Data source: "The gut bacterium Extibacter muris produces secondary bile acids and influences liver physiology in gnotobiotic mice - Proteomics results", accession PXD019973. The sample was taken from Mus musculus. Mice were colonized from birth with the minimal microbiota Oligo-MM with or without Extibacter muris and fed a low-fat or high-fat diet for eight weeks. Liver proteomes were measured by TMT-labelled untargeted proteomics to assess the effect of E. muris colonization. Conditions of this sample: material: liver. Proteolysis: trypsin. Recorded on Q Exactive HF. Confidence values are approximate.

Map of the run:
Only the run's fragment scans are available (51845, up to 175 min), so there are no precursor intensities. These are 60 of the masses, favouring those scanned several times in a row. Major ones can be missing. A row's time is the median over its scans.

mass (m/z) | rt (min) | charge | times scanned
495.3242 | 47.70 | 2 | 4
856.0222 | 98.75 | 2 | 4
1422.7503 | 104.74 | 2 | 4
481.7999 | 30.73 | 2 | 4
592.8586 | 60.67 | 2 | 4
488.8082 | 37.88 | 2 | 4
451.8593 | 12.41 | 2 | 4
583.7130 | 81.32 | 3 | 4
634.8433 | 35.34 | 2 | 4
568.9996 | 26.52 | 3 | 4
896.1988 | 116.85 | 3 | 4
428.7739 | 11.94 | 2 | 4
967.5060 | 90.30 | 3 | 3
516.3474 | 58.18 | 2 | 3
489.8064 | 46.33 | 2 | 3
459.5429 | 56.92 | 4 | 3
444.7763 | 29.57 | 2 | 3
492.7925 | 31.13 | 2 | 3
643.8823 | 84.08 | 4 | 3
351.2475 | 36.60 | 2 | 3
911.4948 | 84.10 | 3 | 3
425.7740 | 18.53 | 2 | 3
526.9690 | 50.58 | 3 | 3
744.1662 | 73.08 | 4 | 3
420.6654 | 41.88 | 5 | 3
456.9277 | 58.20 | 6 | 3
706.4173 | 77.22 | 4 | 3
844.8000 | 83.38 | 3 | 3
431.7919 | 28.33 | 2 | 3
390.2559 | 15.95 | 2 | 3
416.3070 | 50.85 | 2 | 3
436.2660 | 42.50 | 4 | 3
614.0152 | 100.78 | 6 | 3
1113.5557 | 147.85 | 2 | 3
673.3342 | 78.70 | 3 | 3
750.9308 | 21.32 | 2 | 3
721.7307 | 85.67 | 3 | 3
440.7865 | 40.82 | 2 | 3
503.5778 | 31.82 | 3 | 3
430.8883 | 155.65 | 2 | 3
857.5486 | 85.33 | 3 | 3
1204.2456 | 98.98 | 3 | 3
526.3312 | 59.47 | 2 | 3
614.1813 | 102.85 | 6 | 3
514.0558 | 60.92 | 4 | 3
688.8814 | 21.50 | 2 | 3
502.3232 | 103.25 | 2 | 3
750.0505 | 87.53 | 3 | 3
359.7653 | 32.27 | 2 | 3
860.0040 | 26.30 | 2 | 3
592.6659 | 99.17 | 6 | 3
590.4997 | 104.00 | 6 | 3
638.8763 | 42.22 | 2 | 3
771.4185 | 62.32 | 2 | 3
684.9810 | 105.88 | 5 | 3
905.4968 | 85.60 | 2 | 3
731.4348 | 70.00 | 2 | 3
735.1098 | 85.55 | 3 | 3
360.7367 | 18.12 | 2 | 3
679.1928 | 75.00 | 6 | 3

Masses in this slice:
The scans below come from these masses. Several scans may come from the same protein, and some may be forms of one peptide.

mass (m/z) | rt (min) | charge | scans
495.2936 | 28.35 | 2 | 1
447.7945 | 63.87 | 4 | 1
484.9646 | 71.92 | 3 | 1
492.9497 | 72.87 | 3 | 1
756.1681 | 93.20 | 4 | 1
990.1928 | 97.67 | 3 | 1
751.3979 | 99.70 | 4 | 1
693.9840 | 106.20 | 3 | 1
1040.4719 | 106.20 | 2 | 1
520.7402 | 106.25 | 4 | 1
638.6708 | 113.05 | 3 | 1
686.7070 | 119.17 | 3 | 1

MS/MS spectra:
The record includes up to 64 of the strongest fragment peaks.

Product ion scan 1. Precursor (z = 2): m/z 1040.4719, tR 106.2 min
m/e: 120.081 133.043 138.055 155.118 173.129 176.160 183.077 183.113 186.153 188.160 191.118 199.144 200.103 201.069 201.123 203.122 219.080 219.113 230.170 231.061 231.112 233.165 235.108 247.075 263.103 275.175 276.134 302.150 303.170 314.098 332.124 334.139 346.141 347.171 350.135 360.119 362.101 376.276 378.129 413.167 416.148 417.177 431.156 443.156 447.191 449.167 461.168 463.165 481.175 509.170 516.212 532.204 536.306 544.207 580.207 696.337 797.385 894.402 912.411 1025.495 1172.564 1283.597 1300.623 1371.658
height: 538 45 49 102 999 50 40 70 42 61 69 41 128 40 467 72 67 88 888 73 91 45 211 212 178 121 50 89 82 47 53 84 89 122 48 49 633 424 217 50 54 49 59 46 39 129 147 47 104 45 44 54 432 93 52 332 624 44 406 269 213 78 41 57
Matched peaks:
y1: 376.276
y2: 536.306
y3: 696.337
y4: 797.385
y5: 912.411
y6: 1025.495
y7: 1172.564
y8: 1300.623
y9: 1371.658
b2: 201.123
b4: 447.191
y5-H2O: 894.402
y8-NH3: 1283.597
b2-H2O: 183.113
b5-H2O: 544.207
a2: 173.129
internal FA-CO: 191.118
internal AQ: 200.103
internal MD-CO: 219.080
internal FA: 219.113
internal DD: 231.061
internal DF-CO: 235.108
internal MD: 247.075
internal DF: 263.103
internal QF: 276.134
internal DFA: 334.139
internal VMD: 346.141
internal FAQ: 347.171
internal MDD: 362.101
internal DDF: 378.129
internal DDFA: 449.167
internal VMDD: 461.168
internal MDDF: 509.170
imm(F): 120.081
imm(C(cam)): 133.043
cleaved tag: 230.170
First choice: TVMDDFAQFLDTC[Carbamidomethyl]C[Carbamidomethyl]K[TMT6plex] [99%]
Protein: Albumin (Alb, P07724)

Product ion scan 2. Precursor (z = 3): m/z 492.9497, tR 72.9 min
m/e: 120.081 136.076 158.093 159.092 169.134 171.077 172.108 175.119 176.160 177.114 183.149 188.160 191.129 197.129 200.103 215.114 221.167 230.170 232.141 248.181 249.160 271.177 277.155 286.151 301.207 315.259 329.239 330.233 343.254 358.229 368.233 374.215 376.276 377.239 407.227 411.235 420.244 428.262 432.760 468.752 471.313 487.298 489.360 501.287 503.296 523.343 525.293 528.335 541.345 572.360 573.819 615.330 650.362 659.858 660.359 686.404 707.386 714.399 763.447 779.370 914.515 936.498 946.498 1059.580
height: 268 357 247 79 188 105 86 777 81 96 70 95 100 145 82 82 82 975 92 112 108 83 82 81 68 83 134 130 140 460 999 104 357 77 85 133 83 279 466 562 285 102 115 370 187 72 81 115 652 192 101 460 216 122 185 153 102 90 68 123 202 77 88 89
Matched peaks:
y1: 175.119
y3: 374.215
y4: 487.298
y5: 650.362
y6: 763.447
b1: 329.239
b3: 501.287
b4: 615.330
b5: 714.399
y1-NH3: 158.093
y2-NH3: 286.151
a5: 686.404
imm(Y): 136.076
cleaved tag: 230.170
First choice: [TMT6plex]-VGDNVLYLAQR [99%]
Protein: Ferredoxin-2, mitochondrial (Fdx2, Q9CPW2)

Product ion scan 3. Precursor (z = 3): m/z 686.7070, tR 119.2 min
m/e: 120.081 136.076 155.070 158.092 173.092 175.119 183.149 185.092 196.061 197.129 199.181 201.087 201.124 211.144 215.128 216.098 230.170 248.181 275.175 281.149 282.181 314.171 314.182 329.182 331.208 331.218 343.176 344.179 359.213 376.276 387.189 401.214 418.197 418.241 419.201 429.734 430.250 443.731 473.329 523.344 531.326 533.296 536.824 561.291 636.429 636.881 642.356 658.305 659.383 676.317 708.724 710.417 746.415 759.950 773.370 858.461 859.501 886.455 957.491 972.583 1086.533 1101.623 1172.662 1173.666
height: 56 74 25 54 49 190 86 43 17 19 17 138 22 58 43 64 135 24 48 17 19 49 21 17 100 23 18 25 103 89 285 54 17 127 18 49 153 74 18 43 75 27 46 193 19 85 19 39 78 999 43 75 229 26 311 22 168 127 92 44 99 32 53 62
Matched peaks:
y1: 175.119
y3: 331.208
y4: 418.241
y5: 531.326
y6: 659.383
y7: 746.415
y8: 859.501
y9: 972.583
y10: 1101.623
y11: 1172.662
b1: 359.213
b2: 430.250
b3: 561.291
b4: 676.317
b5: 773.370
b6: 886.455
b7: 957.491
b8: 1086.533
y1-NH3: 158.092
y3-NH3: 314.182
y4-NH3: 401.214
y6-NH3: 642.356
b4-H2O: 658.305
a1: 331.218
a3: 533.296
a6: 858.461
internal AE-CO: 173.092
internal PI-CO: 183.149
internal AE: 201.087
internal LS: 201.124
internal PI: 211.144
internal SQ: 216.098
internal PIA: 282.181
internal IAE: 314.171
internal LSQ: 329.182
cleaved tag: 230.170
y11 isotope: 1173.666
First choice: [TMT6plex]-EAMDPIAELLSQLSGVR [99%]
Protein: E3 ubiquitin-protein ligase KCMF1 (Kcmf1, Q80UY2)

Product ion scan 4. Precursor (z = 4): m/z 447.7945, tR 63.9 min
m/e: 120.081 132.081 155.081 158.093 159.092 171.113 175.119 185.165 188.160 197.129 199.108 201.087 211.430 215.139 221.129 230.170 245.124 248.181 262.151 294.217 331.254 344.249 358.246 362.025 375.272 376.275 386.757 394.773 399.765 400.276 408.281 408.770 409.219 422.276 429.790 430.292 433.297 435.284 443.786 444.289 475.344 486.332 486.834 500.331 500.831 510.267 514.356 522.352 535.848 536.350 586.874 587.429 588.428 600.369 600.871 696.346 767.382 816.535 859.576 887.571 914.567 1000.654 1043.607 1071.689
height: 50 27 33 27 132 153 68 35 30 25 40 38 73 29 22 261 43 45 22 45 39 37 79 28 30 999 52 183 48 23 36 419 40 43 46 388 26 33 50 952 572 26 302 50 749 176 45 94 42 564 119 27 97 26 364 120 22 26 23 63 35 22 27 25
Matched peaks:
y1: 376.275
y2: 475.344
y3: 588.428
b1: 587.429
b1 2+: 294.217
b2 2+: 358.246
b3: 816.535
b3 2+: 408.770
b4: 887.571
b4 2+: 444.289
b5: 1000.654
b5 2+: 500.831
b6: 1071.689
b6 2+: 536.350
b7 2+: 600.871
b3-H2O 2+: 399.765
b4-H2O 2+: 435.284
a4: 859.576
internal AE: 201.087
cleaved tag: 230.170
First choice: [TMT6plex]-K[TMT6plex]QTALAELVK[TMT6plex] [99%]
Protein: Albumin (Alb, P07724)

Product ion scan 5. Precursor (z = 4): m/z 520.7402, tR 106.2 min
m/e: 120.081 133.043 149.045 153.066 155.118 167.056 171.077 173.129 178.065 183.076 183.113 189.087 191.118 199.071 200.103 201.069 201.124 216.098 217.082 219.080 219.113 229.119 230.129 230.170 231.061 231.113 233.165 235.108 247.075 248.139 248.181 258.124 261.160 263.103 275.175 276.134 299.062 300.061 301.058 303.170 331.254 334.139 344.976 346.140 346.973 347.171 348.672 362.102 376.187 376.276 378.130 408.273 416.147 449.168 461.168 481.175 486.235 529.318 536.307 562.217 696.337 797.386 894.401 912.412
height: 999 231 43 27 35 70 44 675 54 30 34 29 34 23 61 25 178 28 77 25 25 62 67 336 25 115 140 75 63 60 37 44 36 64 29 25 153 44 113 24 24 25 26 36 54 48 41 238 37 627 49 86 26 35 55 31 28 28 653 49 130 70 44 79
Same neutral mass as scan 1, at another charge and at about the same time. The peaks in common include that scan's b2, y1, y2, y3, y4 and y5.
Matched peaks:
y1: 376.276
y2: 536.307
y3: 696.337
y3 2+: 348.672
y4: 797.386
y5: 912.412
b2: 201.124
b5: 562.217
y5-H2O: 894.401
b2-H2O: 183.113
a2: 173.129
internal DT-CO: 189.087
internal FA-CO: 191.118
internal DT-H2O: 199.071
internal AQ: 200.103
internal DT: 217.082
internal MD-CO: 219.080
internal FA: 219.113
internal LD: 229.119
internal DD: 231.061
internal FL-CO: 233.165
internal DF-CO: 235.108
internal MD: 247.075
internal QF-CO: 248.139
internal FL: 261.160
internal DF: 263.103
internal QF: 276.134
internal DFA: 334.139
internal VMD: 346.140
internal FAQ: 347.171
internal MDD: 362.102
internal FLD: 376.187
internal DDF: 378.130
internal DDFA: 449.168
internal VMDD: 461.168
imm(F): 120.081
imm(C(cam)): 133.043
cleaved tag: 230.170
First choice: TVMDDFAQFLDTC[Carbamidomethyl]C[Carbamidomethyl]K[TMT6plex] [99%]
Protein: Albumin (Alb, P07724)

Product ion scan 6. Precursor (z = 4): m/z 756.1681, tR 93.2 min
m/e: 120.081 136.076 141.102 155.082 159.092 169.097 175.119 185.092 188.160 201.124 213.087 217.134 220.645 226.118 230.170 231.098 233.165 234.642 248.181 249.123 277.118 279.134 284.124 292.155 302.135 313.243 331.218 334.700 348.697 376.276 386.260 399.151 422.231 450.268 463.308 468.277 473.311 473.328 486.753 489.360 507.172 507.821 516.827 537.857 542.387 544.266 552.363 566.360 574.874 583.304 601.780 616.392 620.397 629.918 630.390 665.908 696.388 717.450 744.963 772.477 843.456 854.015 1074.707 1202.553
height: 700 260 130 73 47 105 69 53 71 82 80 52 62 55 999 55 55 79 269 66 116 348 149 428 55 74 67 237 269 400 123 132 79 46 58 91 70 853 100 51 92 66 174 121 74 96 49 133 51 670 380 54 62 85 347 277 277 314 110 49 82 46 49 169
Matched peaks:
y1: 376.276
y2: 473.328
y3: 620.397
y4: 717.450
y5: 1074.707
y5 2+: 537.857
y7 2+: 629.918
y9 2+: 744.963
y11 2+: 854.015
b1: 331.218
b2: 468.277
b2 2+: 234.642
b3: 583.304
b3 2+: 292.155
b4: 696.388
b4 2+: 348.697
b5: 843.456
b5 2+: 422.231
b6 2+: 486.753
b7 2+: 544.266
b8: 1202.553
b8 2+: 601.780
b2-H2O: 450.268
internal TE-H2O: 213.087
internal TE: 231.098
internal FE-CO: 249.123
internal FE: 277.118
internal ATE-H2O: 284.124
internal ATE: 302.135
internal FEDD: 507.172
internal AIK[TMT6plex]: 542.387
imm(F): 120.081
cleaved tag: 230.170
First choice: [TMT6plex]-THDIFEDDIFATEAIK[TMT6plex]PFPK[TMT6plex] [99%]
Protein: WASH complex subunit 2 (Washc2, Q6PGL7)

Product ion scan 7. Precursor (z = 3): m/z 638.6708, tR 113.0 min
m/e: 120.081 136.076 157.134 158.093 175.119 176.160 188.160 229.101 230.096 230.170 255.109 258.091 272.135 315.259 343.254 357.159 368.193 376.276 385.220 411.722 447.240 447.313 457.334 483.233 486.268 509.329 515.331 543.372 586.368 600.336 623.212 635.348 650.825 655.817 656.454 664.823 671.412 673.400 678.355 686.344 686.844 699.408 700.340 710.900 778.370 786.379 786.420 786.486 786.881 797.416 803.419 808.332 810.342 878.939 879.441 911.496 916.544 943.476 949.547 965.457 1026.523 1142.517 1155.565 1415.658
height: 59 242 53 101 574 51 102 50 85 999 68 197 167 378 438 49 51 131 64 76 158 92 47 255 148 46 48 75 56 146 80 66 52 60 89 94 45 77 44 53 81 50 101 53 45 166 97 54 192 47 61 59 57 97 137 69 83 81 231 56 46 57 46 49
Matched peaks:
y1: 175.119
y4: 515.331
y5: 586.368
y6: 673.400
y7: 786.486
y8: 949.547
y13 2+: 786.379
b1: 343.254
b3: 600.336
b4: 699.408
b6: 965.457
y1-NH3: 158.093
y2-NH3: 272.135
y3-NH3: 385.220
a1: 315.259
a4: 671.412
internal PC[Carbamidomethyl]V: 357.159
internal PC[Carbamidomethyl]VE[Cation:Na]D: 623.212
imm(Y): 136.076
cleaved tag: 230.170
y13 2+ isotope: 786.881
First choice: [TMT6plex]-LPC[Carbamidomethyl]VEDYLSAILNR + a sodium ion in place of a proton (+21.982 Da) (site open) [90%]
Protein: Albumin (Alb, P07724)

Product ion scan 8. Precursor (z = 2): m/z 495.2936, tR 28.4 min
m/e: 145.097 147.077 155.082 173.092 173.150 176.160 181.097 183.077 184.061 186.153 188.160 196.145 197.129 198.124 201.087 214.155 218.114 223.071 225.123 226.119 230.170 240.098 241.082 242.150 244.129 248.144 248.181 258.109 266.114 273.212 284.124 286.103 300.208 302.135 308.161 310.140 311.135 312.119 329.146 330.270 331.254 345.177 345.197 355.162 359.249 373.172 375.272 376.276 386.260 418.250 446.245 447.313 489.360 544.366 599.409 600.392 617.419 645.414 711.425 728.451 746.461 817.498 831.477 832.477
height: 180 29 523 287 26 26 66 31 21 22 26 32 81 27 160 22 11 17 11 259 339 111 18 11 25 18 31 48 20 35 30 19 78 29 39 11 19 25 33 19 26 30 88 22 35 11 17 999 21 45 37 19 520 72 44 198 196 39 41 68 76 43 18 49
Matched peaks:
y1: 376.276
y2: 489.360
y3: 617.419
y4: 746.461
y5: 817.498
b2: 173.092
b3: 244.129
b4: 373.172
y1-NH3: 359.249
y3-H2O: 599.409
y3-NH3: 600.392
y4-H2O: 728.451
b2-H2O: 155.082
b3-H2O: 226.119
b4-H2O: 355.162
a2: 145.097
a4: 345.177
internal AE-H2O: 183.077
internal AE: 201.087
internal QL-CO: 214.155
internal EQ-H2O: 240.098
internal QL: 242.150
internal EQ: 258.109
internal TAE-H2O: 284.124
internal TAE: 302.135
internal AEQ-H2O: 311.135
internal AEQ: 329.146
cleaved tag: 230.170
First choice: ATAEQLK[TMT6plex] [99%]
Protein: Albumin (Alb, P07724)

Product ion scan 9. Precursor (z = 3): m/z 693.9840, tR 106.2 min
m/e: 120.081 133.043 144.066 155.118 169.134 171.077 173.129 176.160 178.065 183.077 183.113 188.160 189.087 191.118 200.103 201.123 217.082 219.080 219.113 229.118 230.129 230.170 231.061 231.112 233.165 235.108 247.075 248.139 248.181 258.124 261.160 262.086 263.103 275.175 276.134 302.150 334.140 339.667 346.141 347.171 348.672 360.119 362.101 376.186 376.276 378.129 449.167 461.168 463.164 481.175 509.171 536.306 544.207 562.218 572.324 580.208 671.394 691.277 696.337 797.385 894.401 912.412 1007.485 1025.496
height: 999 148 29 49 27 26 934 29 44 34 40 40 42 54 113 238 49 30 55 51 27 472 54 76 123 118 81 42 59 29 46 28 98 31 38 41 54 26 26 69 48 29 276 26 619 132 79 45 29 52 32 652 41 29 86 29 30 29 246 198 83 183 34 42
Same neutral mass as scan 1, in a different charge state and at about the same time. Shared peaks include that scan's b2, y1, y2, y3, y4, y5 and y6.
Matched peaks:
y1: 376.276
y2: 536.306
y3: 696.337
y3 2+: 348.672
y4: 797.385
y5: 912.412
y6: 1025.496
b2: 201.123
b5: 562.218
y5-H2O: 894.401
y6-H2O: 1007.485
b2-H2O: 183.113
b5-H2O: 544.207
b6-H2O: 691.277
a2: 173.129
internal DT-CO: 189.087
internal FA-CO: 191.118
internal AQ: 200.103
internal DT: 217.082
internal MD-CO: 219.080
internal FA: 219.113
internal LD: 229.118
internal DD: 231.061
internal FL-CO: 233.165
internal DF-CO: 235.108
internal MD: 247.075
internal QF-CO: 248.139
internal FL: 261.160
internal TC[Carbamidomethyl]: 262.086
internal DF: 263.103
internal QF: 276.134
internal DFA: 334.140
internal VMD: 346.141
internal FAQ: 347.171
internal MDD: 362.101
internal FLD: 376.186
internal DDF: 378.129
internal DDFA: 449.167
internal VMDD: 461.168
internal MDDF: 509.171
imm(F): 120.081
imm(C(cam)): 133.043
cleaved tag: 230.170
First choice: TVMDDFAQFLDTC[Carbamidomethyl]C[Carbamidomethyl]K[TMT6plex] [99%]
Protein: Albumin (Alb, P07724)

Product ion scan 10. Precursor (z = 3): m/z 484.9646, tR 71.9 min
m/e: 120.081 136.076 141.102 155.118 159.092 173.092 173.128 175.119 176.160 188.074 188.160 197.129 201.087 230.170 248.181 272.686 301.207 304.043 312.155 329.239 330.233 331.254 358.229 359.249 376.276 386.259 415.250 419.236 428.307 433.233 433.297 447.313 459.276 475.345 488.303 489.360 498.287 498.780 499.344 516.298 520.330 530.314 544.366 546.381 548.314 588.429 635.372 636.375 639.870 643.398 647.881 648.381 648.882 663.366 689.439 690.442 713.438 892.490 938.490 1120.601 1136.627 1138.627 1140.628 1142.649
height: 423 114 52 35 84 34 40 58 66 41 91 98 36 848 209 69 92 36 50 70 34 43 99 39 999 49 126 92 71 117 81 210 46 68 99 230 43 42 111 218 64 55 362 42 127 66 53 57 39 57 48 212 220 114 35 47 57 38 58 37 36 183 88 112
Against scan 4, the neutral mass is about 335.28 Da lighter. The peaks in common include scan 4's y1, y2 and y3.
Matched peaks:
y1: 376.276
y2: 475.345
y3: 588.429
b1: 358.229
b2: 459.276
b3: 530.314
b4: 643.398
y1-NH3: 359.249
a1: 330.233
cleaved tag: 230.170
First choice: [TMT6plex]-QTALAELVK[TMT6plex] + a sodium ion in place of a proton (+21.982 Da) (site open) [90%]
Protein: Albumin (Alb, P07724)

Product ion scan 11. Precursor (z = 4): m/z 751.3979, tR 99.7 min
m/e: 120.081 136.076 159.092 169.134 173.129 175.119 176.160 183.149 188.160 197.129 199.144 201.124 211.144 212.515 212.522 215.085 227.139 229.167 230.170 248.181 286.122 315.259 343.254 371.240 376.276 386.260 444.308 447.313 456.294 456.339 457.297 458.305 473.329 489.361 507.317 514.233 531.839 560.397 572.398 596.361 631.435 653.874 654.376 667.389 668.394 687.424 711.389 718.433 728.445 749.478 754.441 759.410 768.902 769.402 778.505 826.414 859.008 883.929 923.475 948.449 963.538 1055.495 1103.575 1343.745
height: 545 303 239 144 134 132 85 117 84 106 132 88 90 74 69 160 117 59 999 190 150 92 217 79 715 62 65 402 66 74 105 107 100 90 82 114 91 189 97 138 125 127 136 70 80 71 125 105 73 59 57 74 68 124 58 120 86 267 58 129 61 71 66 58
Matched peaks:
y1: 376.276
y2: 447.313
y3: 560.397
y4: 631.435
y5: 778.505
b4 2+: 458.305
b5 2+: 531.839
b6 2+: 596.361
b7 2+: 653.874
b8 2+: 711.389
b9 2+: 768.902
b10 2+: 826.414
b11 2+: 883.929
b12 2+: 948.449
b14 2+: 1055.495
imm(F): 120.081
cleaved tag: 230.170
b7 2+ isotope: 654.376
b9 2+ isotope: 769.402
First choice: [TMT6plex]-K[TMT6plex]TNLFEDDDDDEVDLFAIAK[TMT6plex] isolated at M+2 [99%]
Protein: WASH complex subunit 2 (Washc2, Q6PGL7)

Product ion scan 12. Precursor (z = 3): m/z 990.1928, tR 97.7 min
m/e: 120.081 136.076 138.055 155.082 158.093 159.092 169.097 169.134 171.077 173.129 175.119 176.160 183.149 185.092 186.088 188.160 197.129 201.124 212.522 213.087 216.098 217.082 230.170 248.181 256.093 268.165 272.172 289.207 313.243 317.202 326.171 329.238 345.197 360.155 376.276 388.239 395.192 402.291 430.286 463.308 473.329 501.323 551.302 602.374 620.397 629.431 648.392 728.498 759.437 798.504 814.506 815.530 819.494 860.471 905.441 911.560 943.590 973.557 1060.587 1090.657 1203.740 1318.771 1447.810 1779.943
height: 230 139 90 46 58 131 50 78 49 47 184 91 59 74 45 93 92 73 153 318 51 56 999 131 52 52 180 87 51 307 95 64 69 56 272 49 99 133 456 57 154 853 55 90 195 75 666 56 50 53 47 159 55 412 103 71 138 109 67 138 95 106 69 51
Matched peaks:
y1: 175.119
y2: 272.172
y3: 629.431
y4: 728.498
y5: 815.530
y6: 943.590
y7: 1090.657
y8: 1203.740
y8 2+: 602.374
y9: 1318.771
y10: 1447.810
y14: 1779.943
b1: 317.202
b2: 430.286
b3: 501.323
b4: 648.392
b6: 860.471
b7: 973.557
b8: 1060.587
y1-NH3: 158.093
y5-NH3: 798.504
a1: 289.207
a2: 402.291
a3: 473.329
a4: 620.397
internal LS-CO: 173.129
internal PD-CO: 185.092
internal LS: 201.124
internal PD: 213.087
internal QS: 216.098
internal SE: 217.082
internal PDL: 326.171
internal FPD: 360.155
imm(F): 120.081
cleaved tag: 230.170
First choice: [TMT6plex]-SLAFPDLSEGSSTEDLFQSVK[TMT6plex]PR [99%]
Protein: WASH complex subunit 2 (Washc2, Q6PGL7)

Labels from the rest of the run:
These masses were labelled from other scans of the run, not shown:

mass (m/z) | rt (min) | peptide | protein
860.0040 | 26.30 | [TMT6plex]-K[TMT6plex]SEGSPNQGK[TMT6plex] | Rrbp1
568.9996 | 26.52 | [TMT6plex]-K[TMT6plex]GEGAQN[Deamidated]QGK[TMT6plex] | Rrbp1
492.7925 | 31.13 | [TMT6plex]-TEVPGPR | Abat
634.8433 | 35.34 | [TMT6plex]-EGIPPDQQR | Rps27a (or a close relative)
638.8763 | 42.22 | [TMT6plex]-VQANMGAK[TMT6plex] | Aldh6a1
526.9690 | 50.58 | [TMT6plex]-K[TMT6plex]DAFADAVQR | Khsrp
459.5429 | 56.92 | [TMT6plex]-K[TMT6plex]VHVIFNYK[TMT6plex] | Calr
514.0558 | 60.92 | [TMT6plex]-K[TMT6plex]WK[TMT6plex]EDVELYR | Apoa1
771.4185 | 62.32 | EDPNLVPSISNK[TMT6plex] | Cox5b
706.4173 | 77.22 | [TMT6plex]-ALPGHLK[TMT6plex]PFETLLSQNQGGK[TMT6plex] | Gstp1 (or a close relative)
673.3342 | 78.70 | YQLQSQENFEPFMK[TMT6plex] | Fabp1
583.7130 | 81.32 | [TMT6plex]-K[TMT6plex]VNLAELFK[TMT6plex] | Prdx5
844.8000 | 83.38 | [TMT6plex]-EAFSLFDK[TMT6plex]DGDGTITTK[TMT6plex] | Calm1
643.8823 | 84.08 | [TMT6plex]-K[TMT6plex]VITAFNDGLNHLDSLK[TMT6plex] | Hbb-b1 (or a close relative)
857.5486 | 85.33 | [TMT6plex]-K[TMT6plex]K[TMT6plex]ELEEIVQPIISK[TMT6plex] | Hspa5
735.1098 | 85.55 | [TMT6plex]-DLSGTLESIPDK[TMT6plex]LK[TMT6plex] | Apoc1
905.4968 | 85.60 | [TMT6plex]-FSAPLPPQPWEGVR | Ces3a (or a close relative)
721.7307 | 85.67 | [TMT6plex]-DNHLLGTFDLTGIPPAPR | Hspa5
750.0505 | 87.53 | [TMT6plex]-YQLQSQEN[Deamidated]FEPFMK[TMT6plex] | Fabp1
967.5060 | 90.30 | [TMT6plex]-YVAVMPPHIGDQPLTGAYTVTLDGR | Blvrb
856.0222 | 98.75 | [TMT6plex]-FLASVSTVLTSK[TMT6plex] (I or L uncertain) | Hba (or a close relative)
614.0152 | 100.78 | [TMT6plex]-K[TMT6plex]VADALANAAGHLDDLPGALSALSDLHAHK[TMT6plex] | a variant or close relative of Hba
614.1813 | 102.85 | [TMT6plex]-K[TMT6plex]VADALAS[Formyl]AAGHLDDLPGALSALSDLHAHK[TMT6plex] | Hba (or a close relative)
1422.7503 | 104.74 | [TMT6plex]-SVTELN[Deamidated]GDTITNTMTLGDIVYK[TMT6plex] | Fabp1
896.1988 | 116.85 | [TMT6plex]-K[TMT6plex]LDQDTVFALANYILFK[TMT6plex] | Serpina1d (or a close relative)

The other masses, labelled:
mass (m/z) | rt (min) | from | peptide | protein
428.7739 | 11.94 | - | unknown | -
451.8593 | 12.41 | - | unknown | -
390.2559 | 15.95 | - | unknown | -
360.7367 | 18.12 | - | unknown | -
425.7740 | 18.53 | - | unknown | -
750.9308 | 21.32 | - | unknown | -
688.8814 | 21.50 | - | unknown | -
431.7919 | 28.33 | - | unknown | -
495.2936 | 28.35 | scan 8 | ATAEQLK[TMT6plex] | Alb
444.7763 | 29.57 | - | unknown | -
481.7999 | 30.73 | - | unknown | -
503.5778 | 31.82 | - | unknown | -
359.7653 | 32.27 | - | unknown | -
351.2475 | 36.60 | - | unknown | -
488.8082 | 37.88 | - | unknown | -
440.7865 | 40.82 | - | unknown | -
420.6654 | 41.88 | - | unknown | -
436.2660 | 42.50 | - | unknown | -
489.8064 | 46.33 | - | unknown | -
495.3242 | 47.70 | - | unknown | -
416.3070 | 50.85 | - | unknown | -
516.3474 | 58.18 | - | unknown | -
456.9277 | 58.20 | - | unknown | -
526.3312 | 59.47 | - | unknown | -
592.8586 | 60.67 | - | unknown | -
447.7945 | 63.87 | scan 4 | [TMT6plex]-K[TMT6plex]QTALAELVK[TMT6plex] | Alb
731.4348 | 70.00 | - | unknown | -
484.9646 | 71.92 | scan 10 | [TMT6plex]-QTALAELVK[TMT6plex], carrying a sodium ion in place of a proton (+21.982 Da) at an undetermined site | Alb
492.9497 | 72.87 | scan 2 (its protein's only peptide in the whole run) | [TMT6plex]-VGDNVLYLAQR | Fdx2 (rests on one peptide)
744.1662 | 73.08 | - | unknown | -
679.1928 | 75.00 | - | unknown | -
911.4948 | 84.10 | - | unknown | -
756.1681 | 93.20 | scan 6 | [TMT6plex]-THDIFEDDIFATEAIK[TMT6plex]PFPK[TMT6plex] | Washc2
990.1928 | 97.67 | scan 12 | [TMT6plex]-SLAFPDLSEGSSTEDLFQSVK[TMT6plex]PR | Washc2
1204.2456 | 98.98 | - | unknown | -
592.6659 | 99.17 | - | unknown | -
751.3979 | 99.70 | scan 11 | [TMT6plex]-K[TMT6plex]TNLFEDDDDDEVDLFAIAK[TMT6plex] isolated at M+2 | Washc2
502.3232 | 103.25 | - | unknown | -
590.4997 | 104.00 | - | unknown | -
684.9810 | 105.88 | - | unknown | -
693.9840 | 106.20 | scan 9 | TVMDDFAQFLDTC[Carbamidomethyl]C[Carbamidomethyl]K[TMT6plex] | Alb
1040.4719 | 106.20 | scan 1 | TVMDDFAQFLDTC[Carbamidomethyl]C[Carbamidomethyl]K[TMT6plex] | Alb
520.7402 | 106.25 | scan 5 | TVMDDFAQFLDTC[Carbamidomethyl]C[Carbamidomethyl]K[TMT6plex] | Alb
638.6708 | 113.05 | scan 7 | [TMT6plex]-LPC[Carbamidomethyl]VEDYLSAILNR + a sodium ion in place of a proton (+21.982 Da) (site open) | Alb
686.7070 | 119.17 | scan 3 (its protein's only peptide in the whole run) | [TMT6plex]-EAMDPIAELLSQLSGVR | Kcmf1 (rests on one peptide)
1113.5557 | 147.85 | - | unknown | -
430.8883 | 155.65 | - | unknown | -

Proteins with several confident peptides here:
- Scans 1, 4, 5, 7, 8, 9 and 10: 5 peptides of Albumin (Alb, P07724). These scans cover residues 470-483, 549-558 and 563-584 of its 608 residues.
- Scans 6, 11 and 12: 3 peptides of WASH complex subunit 2 (Washc2, Q6PGL7). These scans cover residues 655-674, 1162-1184 and 1224-1243 of its 1334 residues.